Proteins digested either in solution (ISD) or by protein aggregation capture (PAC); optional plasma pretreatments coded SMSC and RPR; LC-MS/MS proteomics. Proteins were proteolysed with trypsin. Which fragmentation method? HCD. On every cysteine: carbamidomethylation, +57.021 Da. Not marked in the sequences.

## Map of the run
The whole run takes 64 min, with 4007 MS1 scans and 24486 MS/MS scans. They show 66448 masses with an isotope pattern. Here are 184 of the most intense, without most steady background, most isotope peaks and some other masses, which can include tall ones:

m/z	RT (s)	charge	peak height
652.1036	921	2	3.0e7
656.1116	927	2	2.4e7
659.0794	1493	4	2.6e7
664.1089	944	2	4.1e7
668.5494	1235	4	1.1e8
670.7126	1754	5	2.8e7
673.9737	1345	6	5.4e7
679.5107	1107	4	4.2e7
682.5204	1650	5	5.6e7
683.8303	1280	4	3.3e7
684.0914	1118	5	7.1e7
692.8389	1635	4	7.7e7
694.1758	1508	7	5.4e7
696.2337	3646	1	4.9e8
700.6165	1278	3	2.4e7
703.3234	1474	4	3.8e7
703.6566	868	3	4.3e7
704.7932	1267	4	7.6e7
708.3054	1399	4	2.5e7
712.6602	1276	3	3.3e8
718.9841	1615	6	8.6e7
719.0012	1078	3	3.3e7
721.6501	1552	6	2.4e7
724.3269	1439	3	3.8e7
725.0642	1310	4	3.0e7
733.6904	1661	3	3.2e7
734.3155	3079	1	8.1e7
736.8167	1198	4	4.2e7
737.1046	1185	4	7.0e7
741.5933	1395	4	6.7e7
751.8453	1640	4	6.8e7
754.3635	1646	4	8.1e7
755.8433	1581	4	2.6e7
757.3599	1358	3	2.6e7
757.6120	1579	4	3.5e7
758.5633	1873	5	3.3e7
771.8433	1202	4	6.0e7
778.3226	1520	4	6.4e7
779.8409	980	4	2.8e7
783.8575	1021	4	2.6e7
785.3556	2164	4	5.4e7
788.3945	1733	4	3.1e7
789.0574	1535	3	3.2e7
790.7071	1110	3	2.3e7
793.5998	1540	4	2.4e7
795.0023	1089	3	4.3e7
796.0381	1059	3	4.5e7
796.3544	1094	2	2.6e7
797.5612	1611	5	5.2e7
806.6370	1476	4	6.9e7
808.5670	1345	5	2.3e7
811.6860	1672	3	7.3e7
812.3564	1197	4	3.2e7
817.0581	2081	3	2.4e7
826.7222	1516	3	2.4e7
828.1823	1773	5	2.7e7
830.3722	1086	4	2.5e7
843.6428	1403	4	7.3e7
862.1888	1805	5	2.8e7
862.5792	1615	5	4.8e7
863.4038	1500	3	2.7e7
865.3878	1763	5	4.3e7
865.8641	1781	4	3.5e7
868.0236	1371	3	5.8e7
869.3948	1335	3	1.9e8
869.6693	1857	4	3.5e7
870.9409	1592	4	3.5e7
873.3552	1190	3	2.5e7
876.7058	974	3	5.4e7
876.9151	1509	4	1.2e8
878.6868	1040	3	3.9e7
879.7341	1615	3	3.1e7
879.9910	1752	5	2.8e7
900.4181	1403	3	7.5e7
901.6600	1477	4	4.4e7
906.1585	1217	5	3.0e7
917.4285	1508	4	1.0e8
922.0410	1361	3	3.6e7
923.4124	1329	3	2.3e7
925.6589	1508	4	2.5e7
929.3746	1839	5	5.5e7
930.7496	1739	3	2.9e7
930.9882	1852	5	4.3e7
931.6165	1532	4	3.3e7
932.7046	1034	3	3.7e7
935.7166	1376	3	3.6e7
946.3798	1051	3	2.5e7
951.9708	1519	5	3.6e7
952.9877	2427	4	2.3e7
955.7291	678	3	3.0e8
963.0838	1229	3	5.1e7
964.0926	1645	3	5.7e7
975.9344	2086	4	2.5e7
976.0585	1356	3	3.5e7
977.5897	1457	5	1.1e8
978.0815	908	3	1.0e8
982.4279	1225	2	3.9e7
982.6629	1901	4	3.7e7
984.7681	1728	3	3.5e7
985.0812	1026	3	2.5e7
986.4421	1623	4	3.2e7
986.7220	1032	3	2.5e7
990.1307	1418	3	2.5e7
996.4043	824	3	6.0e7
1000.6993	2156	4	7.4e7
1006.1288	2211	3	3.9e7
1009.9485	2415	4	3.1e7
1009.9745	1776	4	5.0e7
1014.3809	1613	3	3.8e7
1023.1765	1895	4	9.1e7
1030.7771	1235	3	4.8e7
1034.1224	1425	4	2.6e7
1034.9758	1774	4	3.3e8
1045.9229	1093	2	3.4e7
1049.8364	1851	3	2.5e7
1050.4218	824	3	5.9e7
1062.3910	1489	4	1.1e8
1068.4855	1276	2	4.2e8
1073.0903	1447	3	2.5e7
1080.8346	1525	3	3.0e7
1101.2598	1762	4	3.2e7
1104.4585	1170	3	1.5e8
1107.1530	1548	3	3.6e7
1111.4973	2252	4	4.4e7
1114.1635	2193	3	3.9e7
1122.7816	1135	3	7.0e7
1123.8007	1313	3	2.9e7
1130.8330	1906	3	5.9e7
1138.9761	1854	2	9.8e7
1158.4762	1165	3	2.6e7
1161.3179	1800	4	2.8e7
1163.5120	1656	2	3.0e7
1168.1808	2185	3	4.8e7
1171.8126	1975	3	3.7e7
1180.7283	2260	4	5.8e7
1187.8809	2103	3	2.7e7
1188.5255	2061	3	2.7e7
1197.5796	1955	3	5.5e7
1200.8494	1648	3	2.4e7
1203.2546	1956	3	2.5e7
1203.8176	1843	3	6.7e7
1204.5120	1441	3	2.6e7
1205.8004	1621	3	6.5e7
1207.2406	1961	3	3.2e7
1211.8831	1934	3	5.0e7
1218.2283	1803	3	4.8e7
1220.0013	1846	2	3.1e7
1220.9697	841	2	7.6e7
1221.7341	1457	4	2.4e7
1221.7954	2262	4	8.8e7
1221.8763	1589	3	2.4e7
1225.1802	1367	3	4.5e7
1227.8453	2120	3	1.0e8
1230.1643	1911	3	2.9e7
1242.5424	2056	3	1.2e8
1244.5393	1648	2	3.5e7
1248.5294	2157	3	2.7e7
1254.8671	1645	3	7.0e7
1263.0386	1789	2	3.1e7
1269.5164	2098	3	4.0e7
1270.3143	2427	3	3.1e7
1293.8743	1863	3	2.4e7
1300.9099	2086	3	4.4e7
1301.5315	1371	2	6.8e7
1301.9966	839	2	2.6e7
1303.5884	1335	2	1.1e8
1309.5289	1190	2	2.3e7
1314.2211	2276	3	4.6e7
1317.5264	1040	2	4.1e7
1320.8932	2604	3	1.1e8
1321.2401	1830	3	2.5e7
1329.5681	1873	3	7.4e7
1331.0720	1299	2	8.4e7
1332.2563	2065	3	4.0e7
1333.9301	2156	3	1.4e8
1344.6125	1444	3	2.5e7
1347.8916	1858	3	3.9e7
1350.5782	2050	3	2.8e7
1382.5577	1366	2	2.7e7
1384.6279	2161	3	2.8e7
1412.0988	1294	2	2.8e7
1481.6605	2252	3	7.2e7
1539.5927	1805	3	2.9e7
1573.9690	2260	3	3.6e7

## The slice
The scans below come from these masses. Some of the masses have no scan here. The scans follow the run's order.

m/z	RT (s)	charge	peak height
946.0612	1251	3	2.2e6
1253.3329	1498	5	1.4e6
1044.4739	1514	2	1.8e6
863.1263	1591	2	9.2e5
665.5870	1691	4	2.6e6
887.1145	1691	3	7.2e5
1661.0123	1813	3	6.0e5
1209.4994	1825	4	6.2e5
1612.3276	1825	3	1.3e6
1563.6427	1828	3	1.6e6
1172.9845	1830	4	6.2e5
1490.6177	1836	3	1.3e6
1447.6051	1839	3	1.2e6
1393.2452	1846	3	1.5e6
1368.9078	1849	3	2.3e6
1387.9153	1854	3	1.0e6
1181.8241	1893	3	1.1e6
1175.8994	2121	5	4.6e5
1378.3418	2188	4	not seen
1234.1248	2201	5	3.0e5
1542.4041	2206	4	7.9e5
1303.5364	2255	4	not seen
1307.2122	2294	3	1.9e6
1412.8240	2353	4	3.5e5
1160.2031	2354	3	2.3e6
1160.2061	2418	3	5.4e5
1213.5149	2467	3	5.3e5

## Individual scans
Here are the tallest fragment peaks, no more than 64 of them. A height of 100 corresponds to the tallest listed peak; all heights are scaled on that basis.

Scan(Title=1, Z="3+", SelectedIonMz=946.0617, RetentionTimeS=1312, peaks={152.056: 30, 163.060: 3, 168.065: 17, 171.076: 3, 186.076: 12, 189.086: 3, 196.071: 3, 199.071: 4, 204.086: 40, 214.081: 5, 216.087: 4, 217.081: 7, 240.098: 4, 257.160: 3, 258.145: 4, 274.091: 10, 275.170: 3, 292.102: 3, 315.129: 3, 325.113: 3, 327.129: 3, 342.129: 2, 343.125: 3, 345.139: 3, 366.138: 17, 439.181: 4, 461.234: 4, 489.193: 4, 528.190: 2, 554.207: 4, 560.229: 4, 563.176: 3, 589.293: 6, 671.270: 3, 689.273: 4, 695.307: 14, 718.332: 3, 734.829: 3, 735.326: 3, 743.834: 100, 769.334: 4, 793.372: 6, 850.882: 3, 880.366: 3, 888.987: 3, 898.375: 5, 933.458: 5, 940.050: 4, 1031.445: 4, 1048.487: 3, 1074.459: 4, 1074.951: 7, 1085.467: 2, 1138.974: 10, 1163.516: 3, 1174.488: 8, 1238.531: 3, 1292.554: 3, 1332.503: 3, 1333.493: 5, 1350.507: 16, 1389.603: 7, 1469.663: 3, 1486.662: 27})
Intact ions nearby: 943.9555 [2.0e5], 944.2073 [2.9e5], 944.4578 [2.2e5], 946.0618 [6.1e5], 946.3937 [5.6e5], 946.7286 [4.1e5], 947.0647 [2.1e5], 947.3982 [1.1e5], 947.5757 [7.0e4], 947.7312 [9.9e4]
Assignment: GSSEQAESDNMDVPPEDDSKEGAGEQK, 99%
Peak identities: 189.086: internal SE-CO | 199.071: internal SE-H2O | 214.081: b3-H2O | 217.081: internal SE | 257.160: y2-H2O | 258.145: y2-NH3 | 275.170: y2 | 315.129: internal GEQ | 327.129: internal SEQ-H2O | 342.129: internal PED | 343.125: b4-H2O | 345.139: internal SEQ | 439.181: internal PPED | 461.234: y4 | 489.193: b5 | 554.207: internal PPEDD | 560.229: b6 | 589.293: y6 | 689.273: b7 | 695.307: y13 2+ | 718.332: y7 | 734.829: y14-H2O 2+ | 735.326: y14-NH3 2+ | 743.834: y14 2+ | 793.372: y15 2+ | 850.882: y16 2+ | 933.458: y9 | 940.050: p-H2O 3+ | 1048.487: y10 | 1074.459: y20 2+ | 1138.974: y21 2+ | 1163.516: y11 | 1174.488: y22 2+ | 1238.531: y23 2+ | 1292.554: y12 | 1332.503: b13-H2O | 1333.493: b13-NH3 | 1350.507: b13 | 1389.603: y13 | 1486.662: y14

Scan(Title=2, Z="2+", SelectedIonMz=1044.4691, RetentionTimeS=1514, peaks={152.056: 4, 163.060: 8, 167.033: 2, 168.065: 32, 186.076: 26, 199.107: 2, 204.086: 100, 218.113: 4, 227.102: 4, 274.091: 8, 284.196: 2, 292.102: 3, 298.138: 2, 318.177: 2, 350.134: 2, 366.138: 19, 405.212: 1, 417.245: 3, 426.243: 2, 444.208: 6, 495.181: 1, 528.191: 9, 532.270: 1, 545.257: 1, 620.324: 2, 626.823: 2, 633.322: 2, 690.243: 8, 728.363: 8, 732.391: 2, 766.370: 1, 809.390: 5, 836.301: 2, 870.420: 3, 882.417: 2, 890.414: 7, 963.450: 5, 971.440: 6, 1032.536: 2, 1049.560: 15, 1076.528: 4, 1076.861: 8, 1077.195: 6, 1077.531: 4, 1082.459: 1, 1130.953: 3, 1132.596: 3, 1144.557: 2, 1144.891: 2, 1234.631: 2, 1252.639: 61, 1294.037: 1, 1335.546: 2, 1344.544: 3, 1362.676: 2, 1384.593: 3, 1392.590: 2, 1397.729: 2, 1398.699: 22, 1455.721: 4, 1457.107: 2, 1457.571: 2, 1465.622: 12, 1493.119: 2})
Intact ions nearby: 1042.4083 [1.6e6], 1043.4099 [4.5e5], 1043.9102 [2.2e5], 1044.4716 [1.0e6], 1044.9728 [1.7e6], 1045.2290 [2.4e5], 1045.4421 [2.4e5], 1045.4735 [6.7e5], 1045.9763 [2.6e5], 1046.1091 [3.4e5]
Assignment: LGIYADVGNK with an N-glycan of about 1038 Da, composition not settled, 90%
Peak identities: 168.065: HexNAc-2H2O | 186.076: HexNAc-H2O | 204.086: HexNAc | 284.196: b3 | 318.177: y3 | 350.134: internal YAD | 366.138: HexHexNAc | 405.212: internal GIYA | 417.245: y4 | 528.191: Hex2HexNAc | 532.270: y5 | 626.823: Y1 2+ | 633.322: b6 | 728.363: Y2 2+ | 732.391: b7 | 766.370: y7 | 809.390: Y3 2+ | 890.414: Y4 2+ | 971.440: Y5 2+ | 1049.560: Y0 | 1252.639: Y1 | 1398.699: Y1+Fuc | 1455.721: Y2

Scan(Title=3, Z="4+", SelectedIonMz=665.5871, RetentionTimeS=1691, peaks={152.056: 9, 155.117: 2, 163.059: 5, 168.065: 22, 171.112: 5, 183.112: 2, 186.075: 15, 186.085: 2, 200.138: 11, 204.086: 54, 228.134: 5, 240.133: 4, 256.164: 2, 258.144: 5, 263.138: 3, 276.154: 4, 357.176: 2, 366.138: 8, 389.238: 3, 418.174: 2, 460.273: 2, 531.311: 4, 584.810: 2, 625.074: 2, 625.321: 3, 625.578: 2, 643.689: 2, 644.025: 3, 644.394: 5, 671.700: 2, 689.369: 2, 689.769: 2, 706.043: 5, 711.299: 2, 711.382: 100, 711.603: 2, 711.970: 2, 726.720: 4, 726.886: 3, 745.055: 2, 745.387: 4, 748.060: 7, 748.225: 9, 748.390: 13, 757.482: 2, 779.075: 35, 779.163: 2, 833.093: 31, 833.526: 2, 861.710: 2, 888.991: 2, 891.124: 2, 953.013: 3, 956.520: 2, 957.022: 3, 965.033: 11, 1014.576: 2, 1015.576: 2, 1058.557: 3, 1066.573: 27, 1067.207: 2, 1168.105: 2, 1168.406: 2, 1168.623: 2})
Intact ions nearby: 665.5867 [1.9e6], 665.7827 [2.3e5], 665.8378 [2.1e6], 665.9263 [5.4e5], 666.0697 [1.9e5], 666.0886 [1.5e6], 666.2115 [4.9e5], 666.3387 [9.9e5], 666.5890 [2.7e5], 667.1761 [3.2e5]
Assignment: NLEKN(HexNAc2Hex2)STKQEILAALEK, 90%
Peak identities: 168.065: HexNAc-2H2O | 186.075: HexNAc-H2O | 200.138: a2 | 204.086: HexNAc | 228.134: b2 | 256.164: internal LAA | 258.144: y2-H2O | 276.154: y2 | 357.176: b3 | 366.138: HexHexNAc | 389.238: y3 | 460.273: y4 | 531.311: y5 | 625.074: Y3 4+ | 625.321: Y3 4+ isotope | 625.578: Y3 4+ 2nd isotope | 643.689: Y0 3+ | 644.025: Y0 3+ isotope | 644.394: y6 | 711.382: Y1 3+ | 726.886: b13-NH3 2+ | 757.482: y7 | 779.075: Y2 3+ | 833.093: Y3 3+ | 965.033: Y0 2+ | 1014.576: y9 | 1015.576: y9 isotope | 1066.573: Y1 2+ | 1168.105: Y2 2+

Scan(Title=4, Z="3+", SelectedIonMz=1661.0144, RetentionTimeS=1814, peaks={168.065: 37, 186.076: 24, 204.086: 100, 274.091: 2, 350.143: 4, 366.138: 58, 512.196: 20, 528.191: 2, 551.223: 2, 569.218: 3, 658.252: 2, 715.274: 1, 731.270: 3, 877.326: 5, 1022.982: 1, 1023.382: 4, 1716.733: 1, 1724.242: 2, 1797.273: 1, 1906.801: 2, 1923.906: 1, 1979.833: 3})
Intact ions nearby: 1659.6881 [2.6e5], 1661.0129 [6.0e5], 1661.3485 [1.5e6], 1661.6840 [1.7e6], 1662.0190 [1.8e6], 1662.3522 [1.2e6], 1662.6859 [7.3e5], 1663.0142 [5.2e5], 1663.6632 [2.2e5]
Assignment: unidentified

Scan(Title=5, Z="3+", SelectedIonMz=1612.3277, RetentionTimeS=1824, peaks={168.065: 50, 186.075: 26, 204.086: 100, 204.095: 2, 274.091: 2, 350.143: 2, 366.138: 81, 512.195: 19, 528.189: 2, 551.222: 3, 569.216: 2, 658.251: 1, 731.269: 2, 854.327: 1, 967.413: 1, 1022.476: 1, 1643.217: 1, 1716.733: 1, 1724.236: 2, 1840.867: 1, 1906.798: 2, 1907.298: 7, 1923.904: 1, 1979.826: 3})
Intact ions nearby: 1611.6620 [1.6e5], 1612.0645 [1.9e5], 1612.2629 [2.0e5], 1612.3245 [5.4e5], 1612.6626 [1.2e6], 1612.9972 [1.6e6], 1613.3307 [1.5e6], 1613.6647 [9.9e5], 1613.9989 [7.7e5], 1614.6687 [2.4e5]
Assignment: YLPVNSSLLTSDCSER, glycosylated (about 2994 Da of glycan, composition uncertain), 90%
Peak identities: 168.065: HexNAc-2H2O | 186.075: HexNAc-H2O | 204.086: HexNAc | 366.138: HexHexNAc | 512.195: HexHexNAcFuc | 528.189: Hex2HexNAc | 551.222: y4 | 854.327: y7 | 967.413: y8 | 1022.476: Y1 2+ | 1840.867: Y0

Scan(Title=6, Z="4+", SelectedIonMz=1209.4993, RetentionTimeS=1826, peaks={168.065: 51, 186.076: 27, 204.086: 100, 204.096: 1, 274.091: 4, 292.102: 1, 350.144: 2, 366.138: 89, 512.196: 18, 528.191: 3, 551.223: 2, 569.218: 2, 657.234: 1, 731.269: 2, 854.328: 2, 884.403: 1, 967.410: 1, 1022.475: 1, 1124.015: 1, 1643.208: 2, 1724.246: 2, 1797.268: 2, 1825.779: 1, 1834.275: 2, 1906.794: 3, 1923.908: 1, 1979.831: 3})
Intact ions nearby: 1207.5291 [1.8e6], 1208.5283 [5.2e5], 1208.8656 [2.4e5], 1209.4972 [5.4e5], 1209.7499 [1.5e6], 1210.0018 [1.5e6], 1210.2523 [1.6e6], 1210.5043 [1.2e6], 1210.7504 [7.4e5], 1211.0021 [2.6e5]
Assignment: YLPVN(HexNAc7Hex7Fuc1NeuAc1)SSLLTSDCSER selected as M+1, 90%
Peak identities: 168.065: HexNAc-2H2O | 186.076: HexNAc-H2O | 204.086: HexNAc | 274.091: NeuAc-H2O | 292.102: NeuAc | 366.138: HexHexNAc | 512.196: HexHexNAcFuc | 528.191: Hex2HexNAc | 551.223: y4 | 657.234: HexHexNAcNeuAc | 854.328: y7 | 967.410: y8 | 1022.475: Y1 2+ | 1124.015: Y2 2+

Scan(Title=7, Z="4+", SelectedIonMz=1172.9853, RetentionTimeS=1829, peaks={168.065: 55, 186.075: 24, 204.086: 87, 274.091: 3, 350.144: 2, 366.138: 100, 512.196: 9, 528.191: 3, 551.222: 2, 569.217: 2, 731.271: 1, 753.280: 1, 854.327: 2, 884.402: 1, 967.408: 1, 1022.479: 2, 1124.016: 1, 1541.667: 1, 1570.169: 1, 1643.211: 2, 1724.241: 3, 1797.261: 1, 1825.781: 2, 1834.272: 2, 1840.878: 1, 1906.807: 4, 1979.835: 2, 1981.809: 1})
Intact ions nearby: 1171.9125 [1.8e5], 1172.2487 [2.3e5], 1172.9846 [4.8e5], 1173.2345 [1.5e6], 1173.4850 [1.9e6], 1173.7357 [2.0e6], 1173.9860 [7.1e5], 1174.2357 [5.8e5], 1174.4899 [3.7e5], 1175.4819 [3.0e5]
Assignment: YLPVNSSLLTSDCSER with an N-glycan of about 2848 Da, composition not settled, 90%
Peak identities: 168.065: HexNAc-2H2O | 186.075: HexNAc-H2O | 204.086: HexNAc | 366.138: HexHexNAc | 512.196: HexHexNAcFuc | 528.191: Hex2HexNAc | 551.222: y4 | 753.280: y6 | 854.327: y7 | 967.408: y8 | 1022.479: Y1 2+ | 1124.016: Y2 2+ | 1840.878: Y0

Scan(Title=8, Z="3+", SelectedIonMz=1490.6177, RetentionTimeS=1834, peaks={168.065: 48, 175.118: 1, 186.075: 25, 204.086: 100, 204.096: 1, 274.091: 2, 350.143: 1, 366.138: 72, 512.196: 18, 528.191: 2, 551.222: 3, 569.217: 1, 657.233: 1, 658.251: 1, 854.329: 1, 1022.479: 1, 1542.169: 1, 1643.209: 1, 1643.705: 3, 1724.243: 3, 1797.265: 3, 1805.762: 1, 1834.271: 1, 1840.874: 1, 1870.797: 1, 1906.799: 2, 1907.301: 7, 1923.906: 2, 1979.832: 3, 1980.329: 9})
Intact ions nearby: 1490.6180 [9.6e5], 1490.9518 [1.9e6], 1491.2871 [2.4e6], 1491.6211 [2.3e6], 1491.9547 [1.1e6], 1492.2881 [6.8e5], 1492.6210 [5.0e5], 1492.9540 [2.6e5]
Assignment: YLPVNSSLLTSDCSER, glycosylated (about 2629 Da of glycan, composition uncertain), 90%
Peak identities: 168.065: HexNAc-2H2O | 175.118: y1 | 186.075: HexNAc-H2O | 204.086: HexNAc | 366.138: HexHexNAc | 512.196: HexHexNAcFuc | 528.191: Hex2HexNAc | 551.222: y4 | 854.329: y7 | 1022.479: Y1 2+ | 1840.874: Y0

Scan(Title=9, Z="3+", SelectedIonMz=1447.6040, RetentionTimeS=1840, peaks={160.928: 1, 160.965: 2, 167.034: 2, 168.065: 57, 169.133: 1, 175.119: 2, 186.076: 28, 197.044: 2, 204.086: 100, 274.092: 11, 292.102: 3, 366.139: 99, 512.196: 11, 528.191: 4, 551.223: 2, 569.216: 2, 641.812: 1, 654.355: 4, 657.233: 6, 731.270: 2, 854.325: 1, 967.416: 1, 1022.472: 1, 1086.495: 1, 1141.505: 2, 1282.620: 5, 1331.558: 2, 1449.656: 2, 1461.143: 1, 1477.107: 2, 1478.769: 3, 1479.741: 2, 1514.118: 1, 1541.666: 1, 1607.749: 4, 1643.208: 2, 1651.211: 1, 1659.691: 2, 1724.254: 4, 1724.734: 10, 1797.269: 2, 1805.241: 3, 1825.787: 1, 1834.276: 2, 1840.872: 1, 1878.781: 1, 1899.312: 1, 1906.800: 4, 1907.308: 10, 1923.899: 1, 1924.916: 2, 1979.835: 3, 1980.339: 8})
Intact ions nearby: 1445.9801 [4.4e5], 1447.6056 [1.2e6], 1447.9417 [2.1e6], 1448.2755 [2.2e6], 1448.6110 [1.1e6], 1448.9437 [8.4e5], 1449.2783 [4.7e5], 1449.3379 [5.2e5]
Assignment: YLPVNSSLLTSDCSER with an N-glycan of about 2499 Da, composition not settled, taking the precursor as the M+1 isotope peak, 90%
Peak identities: 168.065: HexNAc-2H2O | 175.119: y1 | 186.076: HexNAc-H2O | 204.086: HexNAc | 366.139: HexHexNAc | 512.196: HexHexNAcFuc | 528.191: Hex2HexNAc | 551.223: y4 | 854.325: y7 | 967.416: y8 | 1022.472: Y1 2+ | 1449.656: y13-H2O | 1840.872: Y0

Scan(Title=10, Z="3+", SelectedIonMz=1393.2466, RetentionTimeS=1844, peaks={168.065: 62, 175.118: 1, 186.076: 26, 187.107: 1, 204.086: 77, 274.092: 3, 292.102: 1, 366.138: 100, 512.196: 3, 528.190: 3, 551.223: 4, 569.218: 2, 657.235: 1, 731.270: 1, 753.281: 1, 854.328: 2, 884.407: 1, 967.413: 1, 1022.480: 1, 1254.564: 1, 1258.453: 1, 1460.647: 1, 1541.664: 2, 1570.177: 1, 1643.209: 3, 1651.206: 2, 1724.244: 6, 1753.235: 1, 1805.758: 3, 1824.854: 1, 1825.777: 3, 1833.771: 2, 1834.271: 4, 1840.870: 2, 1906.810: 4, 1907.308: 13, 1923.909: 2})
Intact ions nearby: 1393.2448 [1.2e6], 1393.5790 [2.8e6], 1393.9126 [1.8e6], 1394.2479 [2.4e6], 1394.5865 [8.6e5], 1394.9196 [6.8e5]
Assignment: YLPVNSSLLTSDCSER, glycosylated (about 2337 Da of glycan, composition uncertain), 90%
Peak identities: 168.065: HexNAc-2H2O | 175.118: y1 | 186.076: HexNAc-H2O | 204.086: HexNAc | 366.138: HexHexNAc | 512.196: HexHexNAcFuc | 528.190: Hex2HexNAc | 551.223: y4 | 753.281: y6 | 854.328: y7 | 967.413: y8 | 1022.480: Y1 2+ | 1254.564: y11 | 1840.870: Y0

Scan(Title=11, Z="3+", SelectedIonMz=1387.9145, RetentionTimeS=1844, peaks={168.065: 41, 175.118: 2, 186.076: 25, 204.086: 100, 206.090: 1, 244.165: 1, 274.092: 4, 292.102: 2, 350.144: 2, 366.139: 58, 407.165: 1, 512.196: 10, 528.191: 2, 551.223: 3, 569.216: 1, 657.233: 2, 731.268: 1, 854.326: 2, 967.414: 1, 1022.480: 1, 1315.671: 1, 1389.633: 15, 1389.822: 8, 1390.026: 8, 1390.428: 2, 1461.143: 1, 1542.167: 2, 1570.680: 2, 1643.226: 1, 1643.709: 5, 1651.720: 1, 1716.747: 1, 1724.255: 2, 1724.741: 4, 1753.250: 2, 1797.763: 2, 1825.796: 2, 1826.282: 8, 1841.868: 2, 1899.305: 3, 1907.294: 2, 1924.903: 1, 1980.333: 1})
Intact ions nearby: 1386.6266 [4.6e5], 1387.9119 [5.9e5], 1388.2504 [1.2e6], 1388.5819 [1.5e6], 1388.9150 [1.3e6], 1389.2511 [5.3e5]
Assignment: not identified

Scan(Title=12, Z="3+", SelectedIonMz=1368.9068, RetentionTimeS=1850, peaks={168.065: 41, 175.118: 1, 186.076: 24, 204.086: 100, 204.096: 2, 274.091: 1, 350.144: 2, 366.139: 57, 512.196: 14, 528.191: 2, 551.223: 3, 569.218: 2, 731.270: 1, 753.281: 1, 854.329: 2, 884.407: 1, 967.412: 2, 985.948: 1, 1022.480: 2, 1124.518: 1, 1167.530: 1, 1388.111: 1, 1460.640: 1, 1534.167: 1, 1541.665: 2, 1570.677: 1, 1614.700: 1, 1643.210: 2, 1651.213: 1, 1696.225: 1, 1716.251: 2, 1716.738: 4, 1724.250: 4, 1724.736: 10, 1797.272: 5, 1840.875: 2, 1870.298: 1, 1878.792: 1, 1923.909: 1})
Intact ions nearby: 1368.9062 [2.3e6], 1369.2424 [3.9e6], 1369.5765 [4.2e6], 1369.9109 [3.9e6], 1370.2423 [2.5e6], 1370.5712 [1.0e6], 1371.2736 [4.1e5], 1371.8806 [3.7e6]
Assignment: YLPVNSSLLTSDCSER, glycosylated (about 2264 Da of glycan, composition uncertain), 90%
Peak identities: 168.065: HexNAc-2H2O | 175.118: y1 | 186.076: HexNAc-H2O | 204.086: HexNAc | 366.139: HexHexNAc | 512.196: HexHexNAcFuc | 528.191: Hex2HexNAc | 551.223: y4 | 753.281: y6 | 854.329: y7 | 967.412: y8 | 1022.480: Y1 2+ | 1167.530: y10 | 1840.875: Y0

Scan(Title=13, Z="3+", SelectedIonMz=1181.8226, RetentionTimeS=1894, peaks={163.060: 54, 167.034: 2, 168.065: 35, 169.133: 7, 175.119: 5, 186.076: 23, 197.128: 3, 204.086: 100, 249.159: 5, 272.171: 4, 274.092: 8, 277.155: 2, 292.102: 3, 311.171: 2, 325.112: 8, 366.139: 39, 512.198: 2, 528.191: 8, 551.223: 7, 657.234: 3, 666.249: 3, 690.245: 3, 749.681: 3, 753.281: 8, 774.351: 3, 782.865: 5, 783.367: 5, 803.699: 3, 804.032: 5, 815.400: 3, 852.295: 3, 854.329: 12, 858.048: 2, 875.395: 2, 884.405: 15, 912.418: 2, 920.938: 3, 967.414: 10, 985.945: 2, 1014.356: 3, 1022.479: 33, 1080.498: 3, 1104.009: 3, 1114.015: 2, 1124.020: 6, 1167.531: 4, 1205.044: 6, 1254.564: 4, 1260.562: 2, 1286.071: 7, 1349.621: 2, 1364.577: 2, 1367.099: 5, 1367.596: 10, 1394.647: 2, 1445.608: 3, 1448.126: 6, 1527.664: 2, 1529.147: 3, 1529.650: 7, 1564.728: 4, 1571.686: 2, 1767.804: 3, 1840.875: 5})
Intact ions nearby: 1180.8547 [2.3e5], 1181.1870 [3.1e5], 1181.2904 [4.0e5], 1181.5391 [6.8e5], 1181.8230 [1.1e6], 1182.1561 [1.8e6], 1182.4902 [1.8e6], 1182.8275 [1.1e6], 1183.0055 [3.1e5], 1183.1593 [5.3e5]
Assignment: YLPVNSSLLTSDCSER, glycosylated (about 1703 Da of glycan, composition uncertain), 90%
Peak identities: 168.065: HexNAc-2H2O | 169.133: internal PV-CO | 175.119: y1 | 186.076: HexNAc-H2O | 197.128: internal PV | 204.086: HexNAc | 249.159: a2 | 277.155: b2 | 311.171: internal PVN | 325.112: y5-NH3 2+ | 366.139: HexHexNAc | 528.191: Hex2HexNAc | 551.223: y4 | 666.249: y5 | 749.681: Y2 3+ | 753.281: y6 | 774.351: y14-NH3 2+ | 782.865: y14 2+ | 783.367: y14 2+ isotope | 803.699: Y3 3+ | 804.032: Y3 3+ isotope | 854.329: y7 | 920.938: Y0 2+ | 967.414: y8 | 1022.479: Y1 2+ | 1080.498: y9 | 1124.020: Y2 2+ | 1167.531: y10 | 1205.044: Y3 2+ | 1254.564: y11 | 1286.071: Y4 2+ | 1367.099: Y5 2+ | 1367.596: Y5 2+ isotope | 1564.728: y14 | 1840.875: Y0

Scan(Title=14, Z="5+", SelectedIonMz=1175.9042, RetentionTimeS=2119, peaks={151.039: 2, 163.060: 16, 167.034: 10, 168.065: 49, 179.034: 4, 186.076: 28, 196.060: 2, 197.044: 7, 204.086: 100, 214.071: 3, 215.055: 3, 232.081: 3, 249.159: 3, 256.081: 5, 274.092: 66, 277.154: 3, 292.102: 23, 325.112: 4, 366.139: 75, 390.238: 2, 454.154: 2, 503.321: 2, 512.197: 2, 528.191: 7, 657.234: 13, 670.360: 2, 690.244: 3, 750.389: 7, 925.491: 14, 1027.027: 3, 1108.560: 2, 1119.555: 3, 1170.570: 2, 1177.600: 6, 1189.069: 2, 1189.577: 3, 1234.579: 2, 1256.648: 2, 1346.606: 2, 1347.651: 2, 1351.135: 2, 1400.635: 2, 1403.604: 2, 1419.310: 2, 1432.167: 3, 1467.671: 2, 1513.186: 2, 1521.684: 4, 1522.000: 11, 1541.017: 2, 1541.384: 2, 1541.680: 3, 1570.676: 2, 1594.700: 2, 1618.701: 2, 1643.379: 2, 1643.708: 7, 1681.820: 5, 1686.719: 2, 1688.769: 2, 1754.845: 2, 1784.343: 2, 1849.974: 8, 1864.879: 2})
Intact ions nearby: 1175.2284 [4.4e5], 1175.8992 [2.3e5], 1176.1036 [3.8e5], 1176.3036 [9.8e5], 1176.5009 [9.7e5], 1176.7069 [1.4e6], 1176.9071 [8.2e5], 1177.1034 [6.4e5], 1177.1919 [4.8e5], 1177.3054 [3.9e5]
Assignment: unknown

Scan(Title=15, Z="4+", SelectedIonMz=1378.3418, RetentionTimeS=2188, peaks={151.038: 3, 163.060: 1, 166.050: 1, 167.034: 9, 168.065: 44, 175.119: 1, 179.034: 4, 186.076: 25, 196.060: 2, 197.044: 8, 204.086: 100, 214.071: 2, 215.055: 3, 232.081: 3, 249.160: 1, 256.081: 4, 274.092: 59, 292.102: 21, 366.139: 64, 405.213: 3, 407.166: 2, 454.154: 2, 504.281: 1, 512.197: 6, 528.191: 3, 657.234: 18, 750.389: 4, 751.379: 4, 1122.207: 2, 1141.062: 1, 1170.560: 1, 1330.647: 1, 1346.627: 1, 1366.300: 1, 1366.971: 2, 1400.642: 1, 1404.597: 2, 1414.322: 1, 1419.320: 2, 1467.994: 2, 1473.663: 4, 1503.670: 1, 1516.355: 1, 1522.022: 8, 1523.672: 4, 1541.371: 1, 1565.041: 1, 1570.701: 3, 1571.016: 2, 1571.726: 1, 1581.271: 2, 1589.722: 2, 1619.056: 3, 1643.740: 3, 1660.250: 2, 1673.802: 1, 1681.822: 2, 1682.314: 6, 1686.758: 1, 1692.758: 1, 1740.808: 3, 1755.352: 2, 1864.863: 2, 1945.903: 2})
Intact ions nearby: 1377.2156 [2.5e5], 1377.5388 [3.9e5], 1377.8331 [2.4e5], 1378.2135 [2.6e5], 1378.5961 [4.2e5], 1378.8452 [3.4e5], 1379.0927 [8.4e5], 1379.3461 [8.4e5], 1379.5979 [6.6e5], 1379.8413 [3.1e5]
Assignment: not identified

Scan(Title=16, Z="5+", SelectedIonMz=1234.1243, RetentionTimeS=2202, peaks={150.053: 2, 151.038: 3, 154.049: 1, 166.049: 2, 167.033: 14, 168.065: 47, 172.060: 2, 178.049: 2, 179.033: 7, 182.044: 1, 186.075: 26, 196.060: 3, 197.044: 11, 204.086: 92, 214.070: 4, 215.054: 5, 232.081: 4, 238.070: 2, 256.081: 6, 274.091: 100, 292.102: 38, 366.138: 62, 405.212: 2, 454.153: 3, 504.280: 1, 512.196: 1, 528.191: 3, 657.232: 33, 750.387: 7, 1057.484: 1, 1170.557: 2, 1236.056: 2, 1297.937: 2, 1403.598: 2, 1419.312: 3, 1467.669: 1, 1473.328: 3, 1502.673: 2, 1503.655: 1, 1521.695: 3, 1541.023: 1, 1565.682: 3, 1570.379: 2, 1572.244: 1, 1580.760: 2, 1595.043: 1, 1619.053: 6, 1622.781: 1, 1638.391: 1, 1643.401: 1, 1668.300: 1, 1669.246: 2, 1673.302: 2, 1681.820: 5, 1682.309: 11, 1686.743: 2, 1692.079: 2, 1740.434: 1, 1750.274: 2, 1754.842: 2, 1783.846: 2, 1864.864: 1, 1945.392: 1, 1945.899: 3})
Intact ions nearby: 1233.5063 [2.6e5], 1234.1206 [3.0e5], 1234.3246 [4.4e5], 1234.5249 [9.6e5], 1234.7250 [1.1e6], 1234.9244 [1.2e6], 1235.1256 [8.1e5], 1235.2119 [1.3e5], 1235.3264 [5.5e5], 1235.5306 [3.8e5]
Assignment: YIQVVYLHNNN(HexNAc5Hex6Fuc1NeuAc3)ISVVGSSDFCPPGHNTK, 90%
Peak identities: 168.065: HexNAc-2H2O | 186.075: HexNAc-H2O | 204.086: HexNAc | 274.091: NeuAc-H2O | 292.102: NeuAc | 366.138: HexHexNAc | 405.212: b3 | 504.280: b4 | 512.196: HexHexNAcFuc | 528.191: Hex2HexNAc | 657.232: HexHexNAcNeuAc | 750.387: y7 | 1057.484: y9 | 1403.598: y13 | 1502.673: y14 | 1681.820: Y1 2+ | 1682.309: Y1 2+ isotope | 1754.842: Y1+Fuc 2+ | 1783.846: y17-H2O | 1945.392: Y4 2+ | 1945.899: Y4 2+ isotope

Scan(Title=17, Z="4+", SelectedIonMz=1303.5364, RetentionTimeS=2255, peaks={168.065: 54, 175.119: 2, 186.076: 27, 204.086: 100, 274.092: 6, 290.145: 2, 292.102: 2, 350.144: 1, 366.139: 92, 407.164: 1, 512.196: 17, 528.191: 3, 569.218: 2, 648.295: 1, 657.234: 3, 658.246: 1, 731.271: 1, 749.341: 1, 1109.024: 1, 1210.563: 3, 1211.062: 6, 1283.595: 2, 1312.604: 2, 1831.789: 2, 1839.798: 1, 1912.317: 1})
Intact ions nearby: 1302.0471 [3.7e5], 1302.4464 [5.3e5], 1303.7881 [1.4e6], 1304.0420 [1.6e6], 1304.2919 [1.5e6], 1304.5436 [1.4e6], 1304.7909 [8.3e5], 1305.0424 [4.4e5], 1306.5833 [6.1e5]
Assignment: no reliable match

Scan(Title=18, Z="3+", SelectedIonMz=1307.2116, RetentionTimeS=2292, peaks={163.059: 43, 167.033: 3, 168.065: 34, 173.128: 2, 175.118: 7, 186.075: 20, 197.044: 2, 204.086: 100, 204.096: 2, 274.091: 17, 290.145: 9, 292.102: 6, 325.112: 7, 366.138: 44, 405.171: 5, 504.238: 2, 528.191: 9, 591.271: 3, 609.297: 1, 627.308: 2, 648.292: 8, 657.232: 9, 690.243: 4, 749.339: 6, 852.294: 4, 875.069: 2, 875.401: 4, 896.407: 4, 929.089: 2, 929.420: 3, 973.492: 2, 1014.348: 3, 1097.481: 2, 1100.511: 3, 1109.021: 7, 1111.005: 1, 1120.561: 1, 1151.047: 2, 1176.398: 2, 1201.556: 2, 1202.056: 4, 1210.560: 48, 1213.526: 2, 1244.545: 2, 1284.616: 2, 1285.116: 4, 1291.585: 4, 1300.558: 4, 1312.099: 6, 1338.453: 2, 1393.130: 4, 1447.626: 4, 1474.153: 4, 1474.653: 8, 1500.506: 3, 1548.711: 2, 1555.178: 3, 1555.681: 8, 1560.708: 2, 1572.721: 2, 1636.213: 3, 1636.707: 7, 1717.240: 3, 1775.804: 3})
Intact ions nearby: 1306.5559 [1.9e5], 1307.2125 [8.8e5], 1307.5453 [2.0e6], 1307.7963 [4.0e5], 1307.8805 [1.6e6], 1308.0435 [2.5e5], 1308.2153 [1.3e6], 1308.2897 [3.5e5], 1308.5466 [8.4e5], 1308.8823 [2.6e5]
Assignment: SLGSGGSVSQLFSNFTGSVDDR with an N-glycan of about 1703 Da, composition not settled, 90%
Peak identities: 168.065: HexNAc-2H2O | 173.128: a2 | 175.118: y1 | 186.075: HexNAc-H2O | 204.086: HexNAc | 290.145: y2 | 366.138: HexHexNAc | 405.171: y3 | 504.238: y4 | 528.191: Hex2HexNAc | 591.271: y5 | 627.308: b8-H2O | 648.292: y6 | 749.339: y7 | 875.069: Y2 3+ | 875.401: Y2 3+ isotope | 896.407: y8 | 929.089: Y3 3+ | 929.420: Y3 3+ isotope | 973.492: b11 | 1097.481: y10 | 1109.021: Y0 2+ | 1120.561: b12 | 1210.560: Y1 2+ | 1244.545: y11 | 1312.099: Y2 2+ | 1393.130: Y3 2+ | 1474.153: Y4 2+ | 1474.653: Y4 2+ isotope | 1555.178: Y5 2+ | 1555.681: Y5 2+ isotope | 1572.721: y14

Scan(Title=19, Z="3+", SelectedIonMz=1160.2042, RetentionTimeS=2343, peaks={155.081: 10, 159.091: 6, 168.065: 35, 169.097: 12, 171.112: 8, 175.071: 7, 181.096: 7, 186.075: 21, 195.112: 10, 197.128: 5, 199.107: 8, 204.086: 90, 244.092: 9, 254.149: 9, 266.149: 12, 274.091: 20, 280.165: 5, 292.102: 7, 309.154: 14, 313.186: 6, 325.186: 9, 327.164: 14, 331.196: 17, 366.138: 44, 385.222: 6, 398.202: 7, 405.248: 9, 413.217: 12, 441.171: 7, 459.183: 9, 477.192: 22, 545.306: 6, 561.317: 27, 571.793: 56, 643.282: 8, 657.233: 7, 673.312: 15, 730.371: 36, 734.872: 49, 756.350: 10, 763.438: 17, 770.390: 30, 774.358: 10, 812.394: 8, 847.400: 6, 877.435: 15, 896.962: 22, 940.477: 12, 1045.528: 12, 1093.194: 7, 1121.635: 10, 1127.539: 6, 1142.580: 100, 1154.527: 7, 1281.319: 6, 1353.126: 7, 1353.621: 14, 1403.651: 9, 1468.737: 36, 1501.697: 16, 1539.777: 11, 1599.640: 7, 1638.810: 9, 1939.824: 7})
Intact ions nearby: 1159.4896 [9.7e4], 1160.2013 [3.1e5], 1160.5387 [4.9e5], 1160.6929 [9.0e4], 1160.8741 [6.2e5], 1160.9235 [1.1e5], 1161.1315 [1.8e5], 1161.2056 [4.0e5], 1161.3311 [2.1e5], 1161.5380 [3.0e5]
Assignment: SSSSQPVTPVS(ph)PVWS(ph)PGVAPTQPPAFPTSNPSK, 50%; SSSSQPVT(ph)PVS(ph)PVWSPGVAPTQPPAFPTSNPSK, 5%
The doubt is over which residue is modified.
Peak identities (best match): 155.081: internal PG | 159.091: imm. W | 169.097: internal AP | 171.112: internal VA | 175.071: b2 | 181.096: internal TP-H2O | 195.112: internal PP | 197.128: internal PV | 199.107: internal TP | 244.092: b3-H2O | 254.149: internal PGV | 266.149: internal PPA | 309.154: internal PTQ-H2O | 313.186: y3-H2O | 325.186: internal QPV | 327.164: internal PTQ | 331.196: y3 | 398.202: internal APTQ | 413.217: internal PPAF | 459.183: b5-H2O | 477.192: b5 | 571.793: y11 2+ | 673.312: b7 | 730.371: y7 | 734.872: y14 2+ | 756.350: b8-H2O | 770.390: y15 2+ | 774.358: b8 | 877.435: y8 | 896.962: y18 2+ | 1045.528: y10 | 1127.539: p-H3PO4 3+ | 1142.580: y11 | 1154.527: p-NH3 3+ | 1353.126: y25 2+ | 1353.621: y25 2+ isotope | 1403.651: y26 2+ | 1468.737: y14 | 1501.697: y28 2+ | 1539.777: y15 | 1939.824: b18

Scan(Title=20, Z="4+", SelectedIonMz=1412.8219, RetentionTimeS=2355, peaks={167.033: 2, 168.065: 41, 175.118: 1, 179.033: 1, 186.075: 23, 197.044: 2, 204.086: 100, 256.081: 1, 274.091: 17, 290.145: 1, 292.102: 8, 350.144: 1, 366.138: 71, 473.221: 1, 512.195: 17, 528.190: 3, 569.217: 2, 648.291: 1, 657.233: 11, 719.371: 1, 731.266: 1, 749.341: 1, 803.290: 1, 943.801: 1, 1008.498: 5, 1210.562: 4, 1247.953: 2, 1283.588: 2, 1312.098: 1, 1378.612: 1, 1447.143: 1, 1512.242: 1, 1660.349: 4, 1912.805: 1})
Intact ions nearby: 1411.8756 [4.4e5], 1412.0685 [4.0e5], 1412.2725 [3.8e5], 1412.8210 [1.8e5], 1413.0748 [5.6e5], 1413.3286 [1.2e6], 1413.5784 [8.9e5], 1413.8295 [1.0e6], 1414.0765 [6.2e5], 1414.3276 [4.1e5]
Assignment: no confident match

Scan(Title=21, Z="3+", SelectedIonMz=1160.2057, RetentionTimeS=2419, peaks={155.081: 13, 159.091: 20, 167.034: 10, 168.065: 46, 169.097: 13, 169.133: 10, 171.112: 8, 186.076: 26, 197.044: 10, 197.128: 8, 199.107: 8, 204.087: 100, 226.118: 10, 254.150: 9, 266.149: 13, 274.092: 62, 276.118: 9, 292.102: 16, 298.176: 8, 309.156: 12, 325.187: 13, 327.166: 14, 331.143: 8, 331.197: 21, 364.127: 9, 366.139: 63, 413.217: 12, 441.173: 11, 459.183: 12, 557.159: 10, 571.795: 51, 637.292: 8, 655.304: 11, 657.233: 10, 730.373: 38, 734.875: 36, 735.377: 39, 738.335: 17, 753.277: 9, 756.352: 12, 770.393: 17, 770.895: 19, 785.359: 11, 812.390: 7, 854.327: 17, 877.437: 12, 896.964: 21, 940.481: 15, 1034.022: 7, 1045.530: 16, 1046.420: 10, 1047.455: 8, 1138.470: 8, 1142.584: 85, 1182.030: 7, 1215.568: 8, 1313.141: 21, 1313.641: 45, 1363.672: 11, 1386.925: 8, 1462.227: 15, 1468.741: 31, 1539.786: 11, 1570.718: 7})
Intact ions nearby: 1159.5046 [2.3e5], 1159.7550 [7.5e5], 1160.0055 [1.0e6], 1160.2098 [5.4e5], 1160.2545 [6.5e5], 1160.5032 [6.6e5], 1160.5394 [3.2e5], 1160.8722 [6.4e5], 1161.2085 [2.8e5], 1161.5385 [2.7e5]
Assignment: S(ph)SSSQPVTPVS(ph)PVWSPGVAPTQPPAFPTSNPSK, 30%; SSSS(ph)QPVTPVS(ph)PVWSPGVAPTQPPAFPTSNPSK, 20%; SS(ph)SSQPVTPVS(ph)PVWSPGVAPTQPPAFPTSNPSK, 15%; SSS(ph)SQPVTPVS(ph)PVWSPGVAPTQPPAFPTSNPSK, 15%
The doubt is over which residue is modified.
Peak identities (best match): 159.091: imm. W | 254.150: internal PGV | 266.149: internal PPA | 298.176: internal PVT | 309.156: internal PTQ-H2O | 325.187: internal QPV | 327.166: internal PTQ | 331.197: y3 | 364.127: internal PVS(ph) | 413.217: internal PPAF | 459.183: b5-H3PO4 | 557.159: b5 | 571.795: y11 2+ | 655.304: b7-H3PO4 | 730.373: y7 | 734.875: y14 2+ | 735.377: y14 2+ isotope | 753.277: b7 | 756.352: b8-H3PO4 | 770.393: y15 2+ | 770.895: y15 2+ isotope | 854.327: b8 | 877.437: y8 | 896.964: y18 2+ | 940.481: y19 2+ | 1045.530: y10 | 1142.584: y11 | 1313.141: y25 2+ | 1313.641: y25 2+ isotope | 1363.672: y26 2+ | 1468.741: y14 | 1539.786: y15

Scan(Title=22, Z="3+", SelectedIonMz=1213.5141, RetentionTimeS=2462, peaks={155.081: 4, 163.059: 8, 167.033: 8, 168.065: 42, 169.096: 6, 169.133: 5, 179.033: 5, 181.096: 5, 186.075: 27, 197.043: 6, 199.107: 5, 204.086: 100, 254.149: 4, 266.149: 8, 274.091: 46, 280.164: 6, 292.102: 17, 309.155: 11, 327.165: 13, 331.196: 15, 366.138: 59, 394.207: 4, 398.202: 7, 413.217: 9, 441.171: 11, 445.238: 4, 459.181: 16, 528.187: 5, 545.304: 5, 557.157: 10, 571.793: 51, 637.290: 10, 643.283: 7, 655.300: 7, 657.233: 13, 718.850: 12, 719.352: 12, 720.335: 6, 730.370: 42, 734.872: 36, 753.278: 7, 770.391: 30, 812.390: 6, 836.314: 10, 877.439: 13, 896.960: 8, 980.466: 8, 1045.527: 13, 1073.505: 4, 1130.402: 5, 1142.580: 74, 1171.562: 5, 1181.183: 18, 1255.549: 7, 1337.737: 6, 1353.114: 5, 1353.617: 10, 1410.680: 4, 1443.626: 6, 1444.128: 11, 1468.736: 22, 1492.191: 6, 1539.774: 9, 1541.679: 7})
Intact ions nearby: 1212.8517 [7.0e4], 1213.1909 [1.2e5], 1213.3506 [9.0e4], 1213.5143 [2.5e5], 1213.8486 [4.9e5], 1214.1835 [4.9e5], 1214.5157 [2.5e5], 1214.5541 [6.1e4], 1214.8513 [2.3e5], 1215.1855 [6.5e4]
Assignment: S(ph)SSSQPVT(ph)PVS(ph)PVWS(ph)PGVAPTQPPAFPTSNPSK, 35%; SSSS(ph)QPVT(ph)PVS(ph)PVWS(ph)PGVAPTQPPAFPTSNPSK, 20%; SS(ph)SSQPVT(ph)PVS(ph)PVWS(ph)PGVAPTQPPAFPTSNPSK, 20%; SSS(ph)SQPVT(ph)PVS(ph)PVWS(ph)PGVAPTQPPAFPTSNPSK, 20%
The doubt is over which residue is modified.
Peak identities (best match): 155.081: internal PG | 169.096: internal AP | 181.096: internal PT-H2O | 199.107: internal PT | 254.149: internal PGV | 266.149: internal PPA | 309.155: internal PTQ-H2O | 327.165: internal PTQ | 331.196: y3 | 394.207: internal QPPA | 398.202: internal APTQ | 413.217: internal PPAF | 445.238: y4 | 459.181: b5-H3PO4 | 557.157: b5 | 571.793: y11 2+ | 655.300: b7-H3PO4 | 730.370: y7 | 734.872: y14 2+ | 753.278: b7 | 770.391: y15 2+ | 836.314: b8-H3PO4 | 877.439: y8 | 896.960: y18 2+ | 980.466: y19 2+ | 1045.527: y10 | 1073.505: y20 2+ | 1130.402: b10 | 1142.580: y11 | 1171.562: y22 2+ | 1353.114: y25 2+ | 1353.617: y25 2+ isotope | 1443.626: y26 2+ | 1444.128: y26 2+ isotope | 1468.736: y14 | 1539.774: y15 | 1541.679: y28 2+

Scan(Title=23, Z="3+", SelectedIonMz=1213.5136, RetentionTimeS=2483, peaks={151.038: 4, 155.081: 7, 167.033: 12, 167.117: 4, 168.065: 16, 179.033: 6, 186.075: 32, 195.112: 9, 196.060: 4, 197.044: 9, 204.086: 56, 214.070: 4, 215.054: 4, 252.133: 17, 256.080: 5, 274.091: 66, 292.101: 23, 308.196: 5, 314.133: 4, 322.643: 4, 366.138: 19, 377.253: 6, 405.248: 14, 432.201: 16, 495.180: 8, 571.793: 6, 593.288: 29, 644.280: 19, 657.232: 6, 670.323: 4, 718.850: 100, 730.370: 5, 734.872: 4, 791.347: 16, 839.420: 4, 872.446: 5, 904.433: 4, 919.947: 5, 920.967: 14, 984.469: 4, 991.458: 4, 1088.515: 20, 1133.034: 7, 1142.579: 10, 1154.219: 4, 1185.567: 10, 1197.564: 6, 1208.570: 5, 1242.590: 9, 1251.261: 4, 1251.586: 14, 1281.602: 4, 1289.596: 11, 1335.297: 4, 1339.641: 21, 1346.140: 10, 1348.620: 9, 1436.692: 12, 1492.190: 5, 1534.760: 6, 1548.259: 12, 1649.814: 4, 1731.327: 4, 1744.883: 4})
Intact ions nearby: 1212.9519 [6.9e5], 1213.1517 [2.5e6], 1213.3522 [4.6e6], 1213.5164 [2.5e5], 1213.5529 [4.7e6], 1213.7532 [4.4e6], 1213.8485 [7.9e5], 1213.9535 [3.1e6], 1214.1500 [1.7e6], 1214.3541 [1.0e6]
Assignment: unidentified

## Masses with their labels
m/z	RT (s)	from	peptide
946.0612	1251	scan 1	GSSEQAESDNMDVPPEDDSKEGAGEQK
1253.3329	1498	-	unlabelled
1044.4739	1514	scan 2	LGIYADVGNK with an N-glycan of about 1038 Da, composition not settled
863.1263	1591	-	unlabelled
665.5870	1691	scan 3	NLEKN(HexNAc2Hex2)STKQEILAALEK
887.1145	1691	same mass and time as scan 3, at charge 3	NLEKN(HexNAc2Hex2)STKQEILAALEK
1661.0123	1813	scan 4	unlabelled
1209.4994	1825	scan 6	YLPVN(HexNAc7Hex7Fuc1NeuAc1)SSLLTSDCSER selected as M+1
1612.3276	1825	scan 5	YLPVNSSLLTSDCSER with an N-glycan of about 2994 Da, composition not settled
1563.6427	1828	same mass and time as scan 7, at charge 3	YLPVNSSLLTSDCSER, glycosylated (about 2848 Da of glycan, composition uncertain)
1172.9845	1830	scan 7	YLPVNSSLLTSDCSER, glycosylated (about 2848 Da of glycan, composition uncertain)
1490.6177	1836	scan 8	YLPVNSSLLTSDCSER carrying about 2629 Da of N-glycan of unsettled composition
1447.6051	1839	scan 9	YLPVNSSLLTSDCSER plus an N-glycan near 2499 Da; its composition is open, taking the precursor as the M+1 isotope peak
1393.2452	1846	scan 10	YLPVNSSLLTSDCSER, glycosylated (about 2337 Da of glycan, composition uncertain)
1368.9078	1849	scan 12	YLPVNSSLLTSDCSER with an N-glycan of about 2264 Da, composition not settled
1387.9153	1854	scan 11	unlabelled
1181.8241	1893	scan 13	YLPVNSSLLTSDCSER with an N-glycan of about 1703 Da, composition not settled
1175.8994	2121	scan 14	unlabelled
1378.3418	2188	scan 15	unlabelled
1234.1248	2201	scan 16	YIQVVYLHNNN(HexNAc5Hex6Fuc1NeuAc3)ISVVGSSDFCPPGHNTK
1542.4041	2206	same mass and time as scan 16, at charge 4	YIQVVYLHNNN(HexNAc5Hex6Fuc1NeuAc3)ISVVGSSDFCPPGHNTK
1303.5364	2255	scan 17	unlabelled
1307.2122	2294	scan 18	SLGSGGSVSQLFSNFTGSVDDR, glycosylated (about 1703 Da of glycan, composition uncertain)
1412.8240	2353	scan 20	unlabelled
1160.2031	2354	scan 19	SSSSQPVTPVS(ph)PVWS(ph)PGVAPTQPPAFPTSNPSK (uncertain)
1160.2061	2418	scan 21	S(ph)SSSQPVTPVS(ph)PVWSPGVAPTQPPAFPTSNPSK (only a guess)
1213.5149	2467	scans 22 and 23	S(ph)SSSQPVT(ph)PVS(ph)PVWS(ph)PGVAPTQPPAFPTSNPSK (site uncertain)